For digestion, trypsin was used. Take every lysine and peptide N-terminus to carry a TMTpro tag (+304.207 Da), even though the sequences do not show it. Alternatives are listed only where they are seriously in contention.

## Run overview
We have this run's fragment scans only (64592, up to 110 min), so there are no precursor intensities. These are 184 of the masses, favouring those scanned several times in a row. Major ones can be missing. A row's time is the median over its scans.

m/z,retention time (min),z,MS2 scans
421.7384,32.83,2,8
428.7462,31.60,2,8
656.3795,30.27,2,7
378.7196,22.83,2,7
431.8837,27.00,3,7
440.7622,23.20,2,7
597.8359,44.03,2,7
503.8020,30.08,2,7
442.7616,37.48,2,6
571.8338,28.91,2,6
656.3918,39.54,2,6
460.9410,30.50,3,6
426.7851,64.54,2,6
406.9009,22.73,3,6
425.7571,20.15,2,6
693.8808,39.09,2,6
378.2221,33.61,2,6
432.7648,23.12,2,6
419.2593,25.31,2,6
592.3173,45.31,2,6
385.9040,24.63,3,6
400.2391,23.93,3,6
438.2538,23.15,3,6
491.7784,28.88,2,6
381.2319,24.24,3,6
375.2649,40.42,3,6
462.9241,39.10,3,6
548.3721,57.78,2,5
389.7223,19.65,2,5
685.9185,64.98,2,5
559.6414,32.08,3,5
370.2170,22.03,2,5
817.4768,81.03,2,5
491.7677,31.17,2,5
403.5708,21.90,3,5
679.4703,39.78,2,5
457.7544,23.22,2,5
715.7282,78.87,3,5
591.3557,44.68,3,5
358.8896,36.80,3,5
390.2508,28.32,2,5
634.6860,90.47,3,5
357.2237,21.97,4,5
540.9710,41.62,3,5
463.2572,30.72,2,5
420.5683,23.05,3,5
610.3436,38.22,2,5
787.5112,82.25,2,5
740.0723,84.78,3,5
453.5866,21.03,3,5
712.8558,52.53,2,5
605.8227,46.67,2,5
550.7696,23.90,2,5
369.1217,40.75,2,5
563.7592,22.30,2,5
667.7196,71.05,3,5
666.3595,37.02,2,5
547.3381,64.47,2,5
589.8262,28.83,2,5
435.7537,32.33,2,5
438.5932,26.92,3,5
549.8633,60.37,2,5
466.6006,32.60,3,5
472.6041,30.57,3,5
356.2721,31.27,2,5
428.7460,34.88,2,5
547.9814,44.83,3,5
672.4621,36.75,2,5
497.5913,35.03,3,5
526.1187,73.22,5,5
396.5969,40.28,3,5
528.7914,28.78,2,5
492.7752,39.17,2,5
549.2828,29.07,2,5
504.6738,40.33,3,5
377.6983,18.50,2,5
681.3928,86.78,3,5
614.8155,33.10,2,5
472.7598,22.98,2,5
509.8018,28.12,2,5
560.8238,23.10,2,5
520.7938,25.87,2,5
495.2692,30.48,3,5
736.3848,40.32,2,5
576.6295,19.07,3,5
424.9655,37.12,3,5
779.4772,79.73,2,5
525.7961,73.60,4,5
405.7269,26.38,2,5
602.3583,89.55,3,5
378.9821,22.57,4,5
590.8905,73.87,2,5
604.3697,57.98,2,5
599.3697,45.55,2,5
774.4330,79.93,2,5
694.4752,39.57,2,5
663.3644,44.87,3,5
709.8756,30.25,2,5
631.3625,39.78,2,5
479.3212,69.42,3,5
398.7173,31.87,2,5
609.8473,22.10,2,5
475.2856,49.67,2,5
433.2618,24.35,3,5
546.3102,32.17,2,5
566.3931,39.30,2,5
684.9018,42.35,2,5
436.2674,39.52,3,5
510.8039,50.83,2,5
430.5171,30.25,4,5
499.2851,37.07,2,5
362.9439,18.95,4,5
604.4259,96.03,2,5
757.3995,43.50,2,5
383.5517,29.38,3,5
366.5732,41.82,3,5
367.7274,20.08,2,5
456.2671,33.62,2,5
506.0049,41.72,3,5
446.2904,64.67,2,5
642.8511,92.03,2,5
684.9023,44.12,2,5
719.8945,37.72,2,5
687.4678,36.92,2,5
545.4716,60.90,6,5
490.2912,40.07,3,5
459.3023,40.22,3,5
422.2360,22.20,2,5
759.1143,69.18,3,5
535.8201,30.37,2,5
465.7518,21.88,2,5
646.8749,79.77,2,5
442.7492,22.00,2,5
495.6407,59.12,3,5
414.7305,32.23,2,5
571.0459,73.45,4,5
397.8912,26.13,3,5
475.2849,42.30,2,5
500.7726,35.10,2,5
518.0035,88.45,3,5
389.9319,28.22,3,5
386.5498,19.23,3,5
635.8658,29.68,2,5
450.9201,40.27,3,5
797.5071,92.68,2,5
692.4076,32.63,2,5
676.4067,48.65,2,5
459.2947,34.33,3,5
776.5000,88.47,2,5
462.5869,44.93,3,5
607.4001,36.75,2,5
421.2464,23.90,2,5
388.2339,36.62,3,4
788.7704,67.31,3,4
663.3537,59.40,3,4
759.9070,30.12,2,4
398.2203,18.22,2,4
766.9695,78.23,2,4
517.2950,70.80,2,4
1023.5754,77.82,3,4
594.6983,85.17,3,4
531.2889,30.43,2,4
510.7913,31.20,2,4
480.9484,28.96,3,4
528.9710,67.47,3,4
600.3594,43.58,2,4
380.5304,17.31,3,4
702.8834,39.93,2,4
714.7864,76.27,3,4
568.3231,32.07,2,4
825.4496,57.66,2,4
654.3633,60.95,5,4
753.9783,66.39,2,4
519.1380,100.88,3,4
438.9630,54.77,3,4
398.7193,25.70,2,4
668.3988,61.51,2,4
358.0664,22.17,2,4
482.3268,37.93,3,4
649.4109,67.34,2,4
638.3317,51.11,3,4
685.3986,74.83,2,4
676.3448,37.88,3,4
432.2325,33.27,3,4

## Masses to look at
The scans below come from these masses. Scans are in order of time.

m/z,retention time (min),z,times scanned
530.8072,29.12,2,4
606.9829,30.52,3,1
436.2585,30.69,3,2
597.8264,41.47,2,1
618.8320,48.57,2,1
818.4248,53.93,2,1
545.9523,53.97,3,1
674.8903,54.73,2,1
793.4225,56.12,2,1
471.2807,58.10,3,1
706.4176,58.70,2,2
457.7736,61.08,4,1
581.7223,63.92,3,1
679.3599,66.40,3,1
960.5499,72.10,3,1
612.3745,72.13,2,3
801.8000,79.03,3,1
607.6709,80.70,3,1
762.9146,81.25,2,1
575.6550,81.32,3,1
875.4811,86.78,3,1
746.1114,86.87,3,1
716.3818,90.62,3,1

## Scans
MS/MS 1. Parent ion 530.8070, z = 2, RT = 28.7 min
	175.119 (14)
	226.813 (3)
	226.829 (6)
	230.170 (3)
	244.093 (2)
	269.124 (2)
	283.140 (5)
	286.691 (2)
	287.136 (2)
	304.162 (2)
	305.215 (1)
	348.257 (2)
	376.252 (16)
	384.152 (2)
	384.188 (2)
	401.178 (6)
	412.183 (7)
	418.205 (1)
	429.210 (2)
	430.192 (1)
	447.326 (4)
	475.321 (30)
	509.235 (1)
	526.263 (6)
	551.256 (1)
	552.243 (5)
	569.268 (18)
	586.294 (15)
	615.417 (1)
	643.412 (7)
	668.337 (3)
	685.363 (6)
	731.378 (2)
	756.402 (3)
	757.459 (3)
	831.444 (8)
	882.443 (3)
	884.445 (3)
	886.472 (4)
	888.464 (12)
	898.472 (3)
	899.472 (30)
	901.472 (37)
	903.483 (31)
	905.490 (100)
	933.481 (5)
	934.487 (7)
Assigned peaks: y1 175.12, y2 304.16, y3 418.21, y5 586.29, y6 685.36, b1 376.25, b2 475.32, b4 643.41, b5 757.46, y2-NH3 287.14, y3-NH3 401.18, y5-NH3 569.27, y6-NH3 668.34, a1 348.26, a2 447.33, a4 615.42, internal-PAN 283.14, internal-PANE 412.18, intact tag 305.22
Best hit: AVPANER (confidence 0.99)

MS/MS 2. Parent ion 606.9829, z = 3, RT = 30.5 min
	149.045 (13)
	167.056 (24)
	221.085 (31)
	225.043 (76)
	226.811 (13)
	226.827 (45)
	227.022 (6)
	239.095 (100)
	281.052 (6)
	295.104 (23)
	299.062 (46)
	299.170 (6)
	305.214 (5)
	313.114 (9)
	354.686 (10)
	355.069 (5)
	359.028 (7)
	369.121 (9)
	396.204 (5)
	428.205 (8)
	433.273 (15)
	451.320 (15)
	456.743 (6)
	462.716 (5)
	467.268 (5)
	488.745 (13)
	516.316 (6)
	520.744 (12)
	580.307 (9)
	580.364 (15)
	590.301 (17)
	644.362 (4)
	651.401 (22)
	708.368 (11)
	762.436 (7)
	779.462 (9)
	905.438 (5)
Assigned peaks: y1 451.32, y2 580.36, y3 651.40, y4 779.46, b1 433.27, b2 580.31, b3 708.37, y4-NH3 762.44, intact tag 305.21
Best hit: QM(+15.99)QM(+15.99)NAQAEK (confidence 0.99)

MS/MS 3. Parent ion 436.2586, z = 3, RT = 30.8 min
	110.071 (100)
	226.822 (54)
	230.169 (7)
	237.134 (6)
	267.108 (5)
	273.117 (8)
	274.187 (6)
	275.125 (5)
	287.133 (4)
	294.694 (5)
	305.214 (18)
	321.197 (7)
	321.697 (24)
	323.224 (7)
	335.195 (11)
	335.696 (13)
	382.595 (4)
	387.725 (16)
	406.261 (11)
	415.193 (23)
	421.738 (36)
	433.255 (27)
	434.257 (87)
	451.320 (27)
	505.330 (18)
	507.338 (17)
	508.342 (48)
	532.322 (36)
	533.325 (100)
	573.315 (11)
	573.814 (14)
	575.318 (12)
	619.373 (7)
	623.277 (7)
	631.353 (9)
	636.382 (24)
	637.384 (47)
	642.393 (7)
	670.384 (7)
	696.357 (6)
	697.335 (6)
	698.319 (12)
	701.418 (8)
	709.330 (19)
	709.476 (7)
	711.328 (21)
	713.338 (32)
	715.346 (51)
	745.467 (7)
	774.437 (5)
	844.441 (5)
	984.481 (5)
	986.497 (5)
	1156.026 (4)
Assigned peaks: no ion series assigned
Best hit: unassigned

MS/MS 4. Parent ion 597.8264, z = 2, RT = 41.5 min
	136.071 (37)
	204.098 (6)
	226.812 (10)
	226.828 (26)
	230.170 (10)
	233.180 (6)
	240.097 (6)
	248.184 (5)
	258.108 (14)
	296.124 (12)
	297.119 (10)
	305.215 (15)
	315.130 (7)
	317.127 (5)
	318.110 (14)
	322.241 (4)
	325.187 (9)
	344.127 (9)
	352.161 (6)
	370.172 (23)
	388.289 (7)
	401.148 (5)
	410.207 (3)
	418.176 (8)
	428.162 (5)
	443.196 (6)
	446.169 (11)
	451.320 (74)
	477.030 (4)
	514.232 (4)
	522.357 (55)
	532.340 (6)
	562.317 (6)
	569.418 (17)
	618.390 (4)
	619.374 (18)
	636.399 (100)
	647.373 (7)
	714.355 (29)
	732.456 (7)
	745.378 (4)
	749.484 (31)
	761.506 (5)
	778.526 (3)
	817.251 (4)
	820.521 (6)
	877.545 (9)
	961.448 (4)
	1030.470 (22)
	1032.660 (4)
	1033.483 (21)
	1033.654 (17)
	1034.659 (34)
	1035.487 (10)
Assigned peaks: no ion series assigned
Best hit: none found

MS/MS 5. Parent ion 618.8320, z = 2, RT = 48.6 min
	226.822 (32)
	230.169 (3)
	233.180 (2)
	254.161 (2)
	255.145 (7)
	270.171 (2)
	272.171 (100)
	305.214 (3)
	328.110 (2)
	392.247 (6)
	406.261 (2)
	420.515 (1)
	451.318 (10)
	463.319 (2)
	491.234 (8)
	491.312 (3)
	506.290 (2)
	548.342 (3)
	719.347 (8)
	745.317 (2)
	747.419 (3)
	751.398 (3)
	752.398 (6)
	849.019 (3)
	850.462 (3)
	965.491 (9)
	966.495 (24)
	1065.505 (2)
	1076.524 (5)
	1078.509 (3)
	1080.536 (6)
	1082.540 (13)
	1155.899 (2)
Assigned peaks: y2 272.17, b1 392.25, b2 491.31, b4 751.40, b5 850.46, b6 965.49, y2-H2O 254.16, y2-NH3 255.15, a2 463.32, intact tag 305.21
Best hit: SVEMVDPR (confidence 0.75)

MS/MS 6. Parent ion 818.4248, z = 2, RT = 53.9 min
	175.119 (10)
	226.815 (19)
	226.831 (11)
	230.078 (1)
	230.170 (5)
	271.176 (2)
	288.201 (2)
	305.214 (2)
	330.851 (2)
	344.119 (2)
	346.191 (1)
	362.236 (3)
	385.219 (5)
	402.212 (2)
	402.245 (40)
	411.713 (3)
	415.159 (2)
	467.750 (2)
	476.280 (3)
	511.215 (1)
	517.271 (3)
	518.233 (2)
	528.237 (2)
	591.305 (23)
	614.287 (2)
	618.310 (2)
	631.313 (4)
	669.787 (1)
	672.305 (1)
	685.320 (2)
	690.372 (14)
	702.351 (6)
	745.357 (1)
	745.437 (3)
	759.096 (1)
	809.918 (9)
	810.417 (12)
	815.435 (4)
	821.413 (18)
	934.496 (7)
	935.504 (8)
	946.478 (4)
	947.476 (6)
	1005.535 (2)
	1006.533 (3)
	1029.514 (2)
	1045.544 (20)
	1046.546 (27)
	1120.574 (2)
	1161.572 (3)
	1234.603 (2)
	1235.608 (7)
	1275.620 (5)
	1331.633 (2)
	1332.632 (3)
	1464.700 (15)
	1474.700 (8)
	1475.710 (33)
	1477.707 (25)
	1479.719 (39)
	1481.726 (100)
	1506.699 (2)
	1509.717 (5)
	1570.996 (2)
Assigned peaks: y1 175.12, y2 288.20, y3 402.25, y4 517.27, y5 631.31, y6 702.35, y7 815.44, y8 946.48, y9 1045.54, b1 362.24, b2 476.28, b3 591.31, b4 690.37, b5 821.41, b6 934.50, b7 1005.54, b9 1234.60, y2-NH3 271.18, y3-NH3 385.22, y5-NH3 614.29, y6-NH3 685.32, precursor-NH3++ 809.92, internal-NDN 344.12, internal-ANDN 415.16, intact tag 305.21, precursor-NH3++ isotope 810.42, b6 isotope 935.50
Best hit: GNDVMIANDNLR (confidence 0.99)

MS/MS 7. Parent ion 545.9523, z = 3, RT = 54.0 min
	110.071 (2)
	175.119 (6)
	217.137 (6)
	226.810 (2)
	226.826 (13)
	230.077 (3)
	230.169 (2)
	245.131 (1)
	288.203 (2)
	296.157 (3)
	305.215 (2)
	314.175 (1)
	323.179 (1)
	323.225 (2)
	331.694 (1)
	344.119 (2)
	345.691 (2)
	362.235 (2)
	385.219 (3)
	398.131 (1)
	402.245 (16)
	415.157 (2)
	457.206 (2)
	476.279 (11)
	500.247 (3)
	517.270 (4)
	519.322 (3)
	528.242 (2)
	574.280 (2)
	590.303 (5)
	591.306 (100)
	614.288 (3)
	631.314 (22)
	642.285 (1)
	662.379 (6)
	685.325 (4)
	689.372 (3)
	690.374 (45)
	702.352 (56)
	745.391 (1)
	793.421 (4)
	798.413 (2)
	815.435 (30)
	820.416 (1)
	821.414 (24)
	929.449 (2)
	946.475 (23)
Same neutral mass as scan 6, at another charge and at about the same time. Shared peaks include that scan's y1, y2, y3, y4, y5, y6, y7 and y8.
Assigned peaks: y1 175.12, y2 288.20, y3 402.25, y4 517.27, y5 631.31, y6 702.35, y7 815.44, y8 946.48, b1 362.24, b2 476.28, b3 591.31, b4 690.37, b5 821.41, y3-NH3 385.22, y4-NH3 500.25, y5-NH3 614.29, y6-NH3 685.33, y7-NH3 798.41, y8-NH3 929.45, b3-NH3 574.28, a4 662.38, a5 793.42, internal-MI-CO 217.14, internal-ND 230.08, internal-MI 245.13, internal-NDN 344.12, internal-ANDN 415.16, internal-NDNL 457.21, intact tag 305.22
Best hit: GNDVMIANDNLR (confidence 0.99)

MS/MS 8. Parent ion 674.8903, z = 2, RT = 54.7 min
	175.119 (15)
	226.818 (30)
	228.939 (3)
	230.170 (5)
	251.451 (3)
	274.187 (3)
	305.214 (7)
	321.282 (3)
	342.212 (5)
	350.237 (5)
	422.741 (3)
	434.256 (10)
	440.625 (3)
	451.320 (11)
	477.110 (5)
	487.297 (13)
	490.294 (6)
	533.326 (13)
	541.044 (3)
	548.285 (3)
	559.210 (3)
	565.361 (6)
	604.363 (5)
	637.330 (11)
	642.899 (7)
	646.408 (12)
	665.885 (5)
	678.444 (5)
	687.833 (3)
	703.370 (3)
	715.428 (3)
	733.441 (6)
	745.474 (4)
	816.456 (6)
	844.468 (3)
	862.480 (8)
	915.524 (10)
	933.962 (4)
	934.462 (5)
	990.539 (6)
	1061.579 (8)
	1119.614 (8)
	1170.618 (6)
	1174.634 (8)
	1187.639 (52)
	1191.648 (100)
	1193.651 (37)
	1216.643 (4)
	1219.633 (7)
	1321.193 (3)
Assigned peaks: y1 175.12, y4 487.30, y6 703.37, y7 816.46, y8 915.52, b1 434.26, b2 533.33, b3 646.41, b4 733.44, b5 862.48, b6 990.54, b7 1061.58, y3-NH3 342.21, b4-H2O 715.43, b5-H2O 844.47, precursor-H2O++ 665.89, intact tag 305.21
Best hit: EVLSEQALR (confidence 0.99)

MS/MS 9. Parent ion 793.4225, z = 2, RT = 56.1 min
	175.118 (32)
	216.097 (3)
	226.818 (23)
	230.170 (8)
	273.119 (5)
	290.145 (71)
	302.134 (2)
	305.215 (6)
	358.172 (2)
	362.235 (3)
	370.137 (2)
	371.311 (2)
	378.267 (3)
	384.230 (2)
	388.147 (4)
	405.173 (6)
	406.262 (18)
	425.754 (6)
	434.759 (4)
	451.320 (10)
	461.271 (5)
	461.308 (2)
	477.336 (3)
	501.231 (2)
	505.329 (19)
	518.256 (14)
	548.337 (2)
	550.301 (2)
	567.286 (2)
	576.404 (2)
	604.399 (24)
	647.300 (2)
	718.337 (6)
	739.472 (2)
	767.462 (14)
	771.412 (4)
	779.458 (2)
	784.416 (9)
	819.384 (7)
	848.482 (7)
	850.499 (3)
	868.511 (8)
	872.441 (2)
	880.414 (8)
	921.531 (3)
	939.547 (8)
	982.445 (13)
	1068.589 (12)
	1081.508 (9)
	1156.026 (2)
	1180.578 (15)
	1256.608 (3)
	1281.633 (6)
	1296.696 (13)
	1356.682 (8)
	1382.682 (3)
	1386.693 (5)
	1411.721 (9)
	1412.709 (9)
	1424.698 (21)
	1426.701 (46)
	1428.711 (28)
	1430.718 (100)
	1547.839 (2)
Assigned peaks: y1 175.12, y2 290.15, y3 405.17, y4 518.26, y5 647.30, y6 718.34, y7 819.38, y8 982.45, y9 1081.51, y10 1180.58, b1 406.26, b2 505.33, b3 604.40, b4 767.46, b5 868.51, b6 939.55, b7 1068.59, b9 1296.70, b10 1411.72, y2-NH3 273.12, y3-NH3 388.15, y4-NH3 501.23, b5-H2O 850.50, b6-H2O 921.53, a1 378.27, a2 477.34, a3 576.40, precursor-H2O++ 784.42, internal-TAE 302.13, intact tag 305.22
Best hit: TVVYTAEIDDR (confidence 0.99)

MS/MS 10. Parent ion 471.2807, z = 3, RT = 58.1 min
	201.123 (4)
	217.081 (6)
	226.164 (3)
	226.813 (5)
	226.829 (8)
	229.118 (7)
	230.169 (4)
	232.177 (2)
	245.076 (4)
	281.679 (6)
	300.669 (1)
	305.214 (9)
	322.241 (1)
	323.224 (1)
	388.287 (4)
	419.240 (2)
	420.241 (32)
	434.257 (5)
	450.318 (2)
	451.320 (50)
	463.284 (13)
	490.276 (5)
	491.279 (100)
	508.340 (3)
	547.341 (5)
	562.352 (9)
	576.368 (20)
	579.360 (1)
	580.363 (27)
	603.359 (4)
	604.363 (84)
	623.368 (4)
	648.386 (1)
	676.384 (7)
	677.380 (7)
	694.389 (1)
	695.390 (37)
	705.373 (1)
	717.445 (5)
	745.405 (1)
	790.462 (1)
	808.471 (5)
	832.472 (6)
Assigned peaks: y1 451.32, y1++ 226.16, y2 580.36, y3 695.39, y4 808.47, b1 420.24, b2 491.28, b3 604.36, b4 717.45, b5 832.47, y2-H2O 562.35, y2-H2O++ 281.68, y3-H2O 677.38, y4-H2O 790.46, a2 463.28, a3 576.37, internal-LD-CO 201.12, internal-DE-CO 217.08, internal-LD 229.12, internal-DE 245.08, intact tag 305.21
Best hit: DAILDEK (confidence 0.99)

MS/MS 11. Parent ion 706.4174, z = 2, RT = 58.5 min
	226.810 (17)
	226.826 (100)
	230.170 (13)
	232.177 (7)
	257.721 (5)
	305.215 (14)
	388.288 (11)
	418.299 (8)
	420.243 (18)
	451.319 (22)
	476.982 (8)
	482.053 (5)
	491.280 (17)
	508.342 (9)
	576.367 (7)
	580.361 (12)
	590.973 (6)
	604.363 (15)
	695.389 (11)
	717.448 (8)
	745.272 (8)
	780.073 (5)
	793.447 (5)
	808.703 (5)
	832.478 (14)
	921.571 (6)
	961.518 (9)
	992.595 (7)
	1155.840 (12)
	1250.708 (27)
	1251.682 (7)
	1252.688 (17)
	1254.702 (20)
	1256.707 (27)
Same neutral mass as scan 10, at another charge and at about the same time. The peaks in common include scan 10's b1, b2, b3, b4, b5, y1, y2 and y3.
Assigned peaks: y1 451.32, y2 580.36, y3 695.39, y5 921.57, y6 992.60, b1 420.24, b2 491.28, b3 604.36, b4 717.45, b5 832.48, b6 961.52, a3 576.37, intact tag 305.22
Best hit: DAILDEK (confidence 0.99)

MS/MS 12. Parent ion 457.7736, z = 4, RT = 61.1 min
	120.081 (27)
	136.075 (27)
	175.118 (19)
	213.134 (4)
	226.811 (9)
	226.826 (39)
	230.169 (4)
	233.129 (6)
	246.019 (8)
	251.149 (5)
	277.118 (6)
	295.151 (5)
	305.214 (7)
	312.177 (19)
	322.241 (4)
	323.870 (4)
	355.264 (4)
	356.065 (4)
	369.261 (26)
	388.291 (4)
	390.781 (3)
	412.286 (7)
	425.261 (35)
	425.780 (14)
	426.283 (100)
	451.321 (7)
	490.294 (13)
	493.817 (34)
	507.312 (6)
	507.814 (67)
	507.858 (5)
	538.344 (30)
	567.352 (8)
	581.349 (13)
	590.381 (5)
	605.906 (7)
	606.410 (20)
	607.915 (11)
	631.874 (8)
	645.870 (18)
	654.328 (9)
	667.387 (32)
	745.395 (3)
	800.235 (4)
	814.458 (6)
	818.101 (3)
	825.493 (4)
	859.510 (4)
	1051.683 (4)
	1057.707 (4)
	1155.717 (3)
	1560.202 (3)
Assigned peaks: y1 175.12, y2 312.18, y3 425.26, y3++ 213.13, y4 538.34, y5 667.39, y6 814.46, b1++ 369.26, b2++ 426.28, b3++ 507.81, b4++ 581.35, b5++ 645.87, y2-NH3 295.15, internal-IH 251.15, internal-FE 277.12, Imm-F 120.08, Imm-Y 136.08, intact tag 305.21
Best hit: KNYFEIIHR (confidence 0.99)

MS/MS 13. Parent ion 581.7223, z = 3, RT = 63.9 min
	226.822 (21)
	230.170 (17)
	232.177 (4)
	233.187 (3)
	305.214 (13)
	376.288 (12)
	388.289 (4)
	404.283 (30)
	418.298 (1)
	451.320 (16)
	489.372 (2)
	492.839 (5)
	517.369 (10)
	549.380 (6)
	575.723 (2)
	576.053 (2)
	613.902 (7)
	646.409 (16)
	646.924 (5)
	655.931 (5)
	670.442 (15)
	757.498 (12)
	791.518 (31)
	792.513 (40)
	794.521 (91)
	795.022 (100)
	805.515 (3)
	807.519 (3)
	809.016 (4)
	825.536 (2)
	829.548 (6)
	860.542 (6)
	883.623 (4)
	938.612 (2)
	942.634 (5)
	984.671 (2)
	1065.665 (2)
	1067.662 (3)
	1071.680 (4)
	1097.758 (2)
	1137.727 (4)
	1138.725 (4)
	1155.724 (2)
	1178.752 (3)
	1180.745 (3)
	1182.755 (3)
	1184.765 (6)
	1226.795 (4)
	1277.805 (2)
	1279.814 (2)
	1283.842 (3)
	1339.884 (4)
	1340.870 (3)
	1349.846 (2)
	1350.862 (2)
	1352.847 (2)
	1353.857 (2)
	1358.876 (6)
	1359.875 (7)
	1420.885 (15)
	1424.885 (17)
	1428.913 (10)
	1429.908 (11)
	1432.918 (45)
Assigned peaks: y1 451.32, y2 883.62, y3 984.67, y3++ 492.84, y4 1097.76, y4++ 549.38, y5 1226.80, y5++ 613.90, y6 1339.88, y6++ 670.44, b1 404.28, b2 517.37, b3 646.41, b5 860.54, b6++ 646.92, a1 376.29, a2 489.37, precursor-H2O+++ 575.72, precursor-NH3+++ 576.05, intact tag 305.21
Best hit: VIELTKK (confidence 0.98)

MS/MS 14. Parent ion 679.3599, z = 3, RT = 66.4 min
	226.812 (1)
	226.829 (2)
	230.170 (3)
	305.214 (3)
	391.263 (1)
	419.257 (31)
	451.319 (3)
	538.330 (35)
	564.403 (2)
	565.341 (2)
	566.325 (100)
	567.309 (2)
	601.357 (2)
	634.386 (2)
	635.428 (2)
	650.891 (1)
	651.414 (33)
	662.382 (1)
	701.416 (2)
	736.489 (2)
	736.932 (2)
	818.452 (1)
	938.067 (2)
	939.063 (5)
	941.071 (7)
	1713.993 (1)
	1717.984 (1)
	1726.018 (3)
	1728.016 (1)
Assigned peaks: no ion series assigned
Best hit: not identified

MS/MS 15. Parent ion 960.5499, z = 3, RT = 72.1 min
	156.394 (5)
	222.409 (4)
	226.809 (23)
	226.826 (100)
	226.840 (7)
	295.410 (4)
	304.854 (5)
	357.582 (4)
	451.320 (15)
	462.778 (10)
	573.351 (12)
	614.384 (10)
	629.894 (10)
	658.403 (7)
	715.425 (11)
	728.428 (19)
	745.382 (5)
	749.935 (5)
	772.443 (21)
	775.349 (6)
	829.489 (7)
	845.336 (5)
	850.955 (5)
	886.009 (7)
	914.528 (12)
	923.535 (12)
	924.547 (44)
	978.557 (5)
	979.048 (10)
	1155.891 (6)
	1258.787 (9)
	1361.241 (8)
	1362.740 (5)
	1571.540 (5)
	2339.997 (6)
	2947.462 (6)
Assigned peaks: y1 451.32, y2 614.38, y3 728.43, y5 924.55, y5++ 462.78, b8++ 573.35, b9 1258.79, b9++ 629.89, b10++ 658.40, b11++ 715.43, b12++ 772.44, b14++ 886.01, b15++ 914.53, b16++ 978.56
Best hit: RLTTIANALGNNINGQPVNYK (confidence 0.99)

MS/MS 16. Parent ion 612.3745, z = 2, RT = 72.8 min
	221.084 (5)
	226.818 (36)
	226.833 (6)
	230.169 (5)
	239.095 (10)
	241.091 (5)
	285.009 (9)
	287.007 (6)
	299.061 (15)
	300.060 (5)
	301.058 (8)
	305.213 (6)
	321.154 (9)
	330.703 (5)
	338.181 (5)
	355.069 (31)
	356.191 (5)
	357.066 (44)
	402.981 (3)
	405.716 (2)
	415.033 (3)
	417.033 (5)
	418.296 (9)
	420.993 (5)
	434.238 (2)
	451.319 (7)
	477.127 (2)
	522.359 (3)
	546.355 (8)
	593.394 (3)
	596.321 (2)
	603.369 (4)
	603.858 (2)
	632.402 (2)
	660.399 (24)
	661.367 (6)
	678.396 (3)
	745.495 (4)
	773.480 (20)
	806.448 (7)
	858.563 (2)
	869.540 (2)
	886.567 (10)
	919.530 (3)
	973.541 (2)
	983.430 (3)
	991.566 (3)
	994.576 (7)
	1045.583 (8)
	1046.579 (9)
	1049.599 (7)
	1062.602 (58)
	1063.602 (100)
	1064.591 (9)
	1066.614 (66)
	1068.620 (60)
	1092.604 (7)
Assigned peaks: y2 338.18, y5 678.40, y6 806.45, b1 418.30, b2 546.36, b3 660.40, b4 773.48, b5 886.57, y2-NH3 321.15, y3-NH3 434.24, y5-NH3 661.37, b5-NH3 869.54, a3 632.40, precursor-H2O++ 603.37, precursor-NH3++ 603.86, intact tag 305.21
Best hit: LQNLLYR (confidence 0.98)

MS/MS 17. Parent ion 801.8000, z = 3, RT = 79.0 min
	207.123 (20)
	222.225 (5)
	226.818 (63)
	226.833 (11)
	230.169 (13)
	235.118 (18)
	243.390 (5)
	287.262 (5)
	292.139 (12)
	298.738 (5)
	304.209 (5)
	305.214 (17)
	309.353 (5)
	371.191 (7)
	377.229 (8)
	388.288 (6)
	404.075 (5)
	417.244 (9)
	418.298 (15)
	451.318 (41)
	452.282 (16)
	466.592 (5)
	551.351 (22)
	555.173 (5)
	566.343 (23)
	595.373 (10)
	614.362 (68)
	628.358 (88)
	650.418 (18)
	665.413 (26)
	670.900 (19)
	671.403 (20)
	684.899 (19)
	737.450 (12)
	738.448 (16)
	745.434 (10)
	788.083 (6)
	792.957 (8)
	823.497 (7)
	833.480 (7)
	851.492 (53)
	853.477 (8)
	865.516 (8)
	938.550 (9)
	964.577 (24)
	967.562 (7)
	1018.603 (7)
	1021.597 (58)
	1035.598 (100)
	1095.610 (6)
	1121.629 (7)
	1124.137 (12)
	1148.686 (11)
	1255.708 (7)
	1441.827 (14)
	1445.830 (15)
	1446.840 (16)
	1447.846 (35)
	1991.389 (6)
Assigned peaks: y1 451.32, y2 566.34, y3 665.41, y6 938.55, y7 1035.60, y8 1148.69, b1 452.28, b2 551.35, b3 650.42, b4 737.45, b5 851.49, b6 964.58, b7 1021.60, b9 1255.71, b9++ 628.36, b10++ 684.90, b5-H2O 833.48, b11-H2O 1447.85, a5 823.50, internal-PH-CO 207.12, internal-PH 235.12, internal-GPH 292.14, internal-PSSV 371.19, intact tag 305.21
Best hit: FVVSNIGPHLPSSVVDK (confidence 0.99)

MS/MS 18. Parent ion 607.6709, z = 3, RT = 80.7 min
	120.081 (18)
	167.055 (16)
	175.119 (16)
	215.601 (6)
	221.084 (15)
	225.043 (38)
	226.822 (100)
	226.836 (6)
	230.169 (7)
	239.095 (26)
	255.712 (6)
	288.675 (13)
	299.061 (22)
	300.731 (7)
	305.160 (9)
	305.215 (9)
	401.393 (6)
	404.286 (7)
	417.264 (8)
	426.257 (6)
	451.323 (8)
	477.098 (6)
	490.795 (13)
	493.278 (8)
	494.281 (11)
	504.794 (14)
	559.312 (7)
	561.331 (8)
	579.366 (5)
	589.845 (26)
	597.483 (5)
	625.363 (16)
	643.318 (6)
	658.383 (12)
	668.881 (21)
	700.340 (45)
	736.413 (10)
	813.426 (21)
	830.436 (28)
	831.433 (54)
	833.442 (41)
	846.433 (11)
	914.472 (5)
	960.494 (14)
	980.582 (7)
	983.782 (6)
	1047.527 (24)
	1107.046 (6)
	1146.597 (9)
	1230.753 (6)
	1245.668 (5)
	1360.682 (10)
Assigned peaks: y1 175.12, y5 643.32, y6 700.34, y7 813.43, y8 960.49, y9 1047.53, y10 1146.60, y11 1245.67, y12 1360.68, b2++ 288.68, b6++ 504.79, b7++ 561.33, b8++ 589.85, b9++ 625.36, b10++ 668.88, y2-NH3 305.16, b2-NH3 559.31, b3-NH3 658.38, Imm-F 120.08, intact tag 305.22
Best hit: RDVVSFLGASYFR (confidence 0.99)

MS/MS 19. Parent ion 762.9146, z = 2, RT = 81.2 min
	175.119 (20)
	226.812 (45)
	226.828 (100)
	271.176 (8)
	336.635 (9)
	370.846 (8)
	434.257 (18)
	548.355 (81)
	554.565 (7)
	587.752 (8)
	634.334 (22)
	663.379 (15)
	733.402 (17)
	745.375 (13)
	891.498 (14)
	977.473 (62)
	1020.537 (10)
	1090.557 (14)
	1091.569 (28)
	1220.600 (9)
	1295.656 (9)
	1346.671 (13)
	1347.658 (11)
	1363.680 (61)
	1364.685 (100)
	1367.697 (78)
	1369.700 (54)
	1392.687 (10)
Assigned peaks: y1 175.12, y4 548.36, y5 663.38, y7 891.50, y8 1020.54, y9 1091.57, b1 434.26, b3 634.33, b4 733.40, b6 977.47, b7 1090.56, y2-NH3 271.18
Best hit: EAEVEDLFLR (confidence 0.99)

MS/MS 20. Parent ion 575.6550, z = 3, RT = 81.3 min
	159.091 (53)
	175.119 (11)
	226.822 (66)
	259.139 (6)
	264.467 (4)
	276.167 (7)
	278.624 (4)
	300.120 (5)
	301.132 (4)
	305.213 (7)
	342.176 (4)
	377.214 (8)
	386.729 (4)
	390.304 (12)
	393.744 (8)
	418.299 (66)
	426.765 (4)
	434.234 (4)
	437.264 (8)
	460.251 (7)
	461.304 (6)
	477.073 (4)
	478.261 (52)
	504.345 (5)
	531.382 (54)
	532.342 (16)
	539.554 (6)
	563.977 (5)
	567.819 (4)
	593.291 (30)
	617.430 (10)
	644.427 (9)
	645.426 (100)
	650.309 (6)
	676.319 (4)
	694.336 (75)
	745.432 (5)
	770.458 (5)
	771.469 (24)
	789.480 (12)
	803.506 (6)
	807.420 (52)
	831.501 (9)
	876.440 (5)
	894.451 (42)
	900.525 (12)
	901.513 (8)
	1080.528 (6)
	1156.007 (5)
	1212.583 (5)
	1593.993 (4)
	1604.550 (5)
Assigned peaks: y1 175.12, y2 276.17, y3 377.21, y4 478.26, y5 593.29, y6 694.34, y7 807.42, y8 894.45, y9 1080.53, b1 418.30, b2 531.38, b3 645.43, b4 831.50, y2-NH3 259.14, y4-H2O 460.25, y6-H2O 676.32, y8-H2O 876.44, b5-H2O 900.53, b5-NH3 901.51, a1 390.30, a3 617.43, a4 803.51, Imm-W 159.09, intact tag 305.21
Best hit: LINWSLTDTTTR (confidence 0.99)

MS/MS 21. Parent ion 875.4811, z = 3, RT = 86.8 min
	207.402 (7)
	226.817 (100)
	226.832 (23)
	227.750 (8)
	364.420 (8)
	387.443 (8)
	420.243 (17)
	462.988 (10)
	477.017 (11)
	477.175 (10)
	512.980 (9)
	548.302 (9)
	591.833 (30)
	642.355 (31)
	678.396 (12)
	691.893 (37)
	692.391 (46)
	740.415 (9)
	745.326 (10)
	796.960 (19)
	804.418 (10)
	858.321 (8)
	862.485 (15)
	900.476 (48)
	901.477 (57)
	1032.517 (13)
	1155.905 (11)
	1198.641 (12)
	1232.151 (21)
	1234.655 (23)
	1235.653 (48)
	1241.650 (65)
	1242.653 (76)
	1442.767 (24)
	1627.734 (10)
Assigned peaks: y7 900.48, y10 1241.65, b1 420.24, b2 548.30, b5++ 591.83, b6++ 642.36, b7++ 691.89, b8++ 740.42, b9++ 796.96, b10++ 862.49, b7++ isotope 692.39, y7 isotope 901.48, y10 isotope 1242.65
Best hit: DQSKDTVPLMPPWLMTR at M+1 (confidence 0.99)

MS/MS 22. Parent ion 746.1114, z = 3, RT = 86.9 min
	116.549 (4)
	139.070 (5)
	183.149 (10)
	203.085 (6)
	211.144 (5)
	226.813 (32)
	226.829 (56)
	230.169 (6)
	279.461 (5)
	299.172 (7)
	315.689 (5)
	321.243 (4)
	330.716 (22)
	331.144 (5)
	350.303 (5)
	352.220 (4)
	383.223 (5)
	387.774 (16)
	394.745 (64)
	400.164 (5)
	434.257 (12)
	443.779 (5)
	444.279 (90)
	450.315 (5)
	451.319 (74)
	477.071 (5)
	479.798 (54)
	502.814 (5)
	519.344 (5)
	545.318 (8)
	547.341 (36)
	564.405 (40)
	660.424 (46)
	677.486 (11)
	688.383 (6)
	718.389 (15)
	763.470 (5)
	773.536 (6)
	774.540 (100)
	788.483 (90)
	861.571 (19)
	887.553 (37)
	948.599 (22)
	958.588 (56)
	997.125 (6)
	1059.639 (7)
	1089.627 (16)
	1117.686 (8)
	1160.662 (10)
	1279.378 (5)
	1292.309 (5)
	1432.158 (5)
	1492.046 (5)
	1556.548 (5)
Assigned peaks: y1 451.32, y2 564.41, y3 677.49, y4 774.54, y4++ 387.77, y5 861.57, y6 948.60, b1 434.26, b2 547.34, b3 660.42, b4 788.48, b5 887.55, b6 958.59, b7 1089.63, b8 1160.66, y7-NH3 1059.64, a2 519.34, internal-PL-CO 183.15, internal-AM 203.09, internal-PL 211.14, internal-QVA 299.17, internal-MAQ 331.14
Best hit: ELIQVAMAQSSPLIK (confidence 0.99)

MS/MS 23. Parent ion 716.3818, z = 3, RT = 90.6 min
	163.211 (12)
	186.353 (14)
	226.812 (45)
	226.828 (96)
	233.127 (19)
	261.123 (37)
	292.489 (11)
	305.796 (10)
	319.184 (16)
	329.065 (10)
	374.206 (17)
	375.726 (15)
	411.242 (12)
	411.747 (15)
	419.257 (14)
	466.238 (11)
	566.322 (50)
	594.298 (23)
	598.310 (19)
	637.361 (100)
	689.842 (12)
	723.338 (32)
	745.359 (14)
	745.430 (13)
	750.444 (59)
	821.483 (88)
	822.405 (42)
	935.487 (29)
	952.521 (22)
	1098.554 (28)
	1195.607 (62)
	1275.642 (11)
Assigned peaks: y4 466.24, y5 594.30, y6 723.34, y7 822.41, y8 935.49, y9 1098.55, y10 1195.61, y10++ 598.31, b1 419.26, b2 566.32, b3 637.36, b4 750.44, b5 821.48, b6 952.52, internal-PY-CO 233.13, internal-PY 261.12, internal-PYL 374.21
Best hit: NFALAMPYLVEQGFSR (confidence 0.99)

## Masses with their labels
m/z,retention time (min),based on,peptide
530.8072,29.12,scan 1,AVPANER
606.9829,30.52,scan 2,QM(+15.99)QM(+15.99)NAQAEK
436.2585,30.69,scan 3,not assigned
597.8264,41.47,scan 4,not assigned
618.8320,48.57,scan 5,SVEMVDPR (uncertain)
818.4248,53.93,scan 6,GNDVMIANDNLR
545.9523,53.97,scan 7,GNDVMIANDNLR
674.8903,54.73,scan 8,EVLSEQALR
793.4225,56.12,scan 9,TVVYTAEIDDR
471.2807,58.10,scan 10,DAILDEK
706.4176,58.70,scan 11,DAILDEK
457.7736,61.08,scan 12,KNYFEIIHR
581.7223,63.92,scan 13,VIELTKK
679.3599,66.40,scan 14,not assigned
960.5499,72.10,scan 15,RLTTIANALGNNINGQPVNYK
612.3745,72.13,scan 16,LQNLLYR
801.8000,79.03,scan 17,FVVSNIGPHLPSSVVDK
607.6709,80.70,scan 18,RDVVSFLGASYFR
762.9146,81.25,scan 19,EAEVEDLFLR
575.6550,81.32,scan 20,LINWSLTDTTTR
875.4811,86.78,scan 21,DQSKDTVPLMPPWLMTR at M+1
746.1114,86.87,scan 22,ELIQVAMAQSSPLIK
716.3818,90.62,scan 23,NFALAMPYLVEQGFSR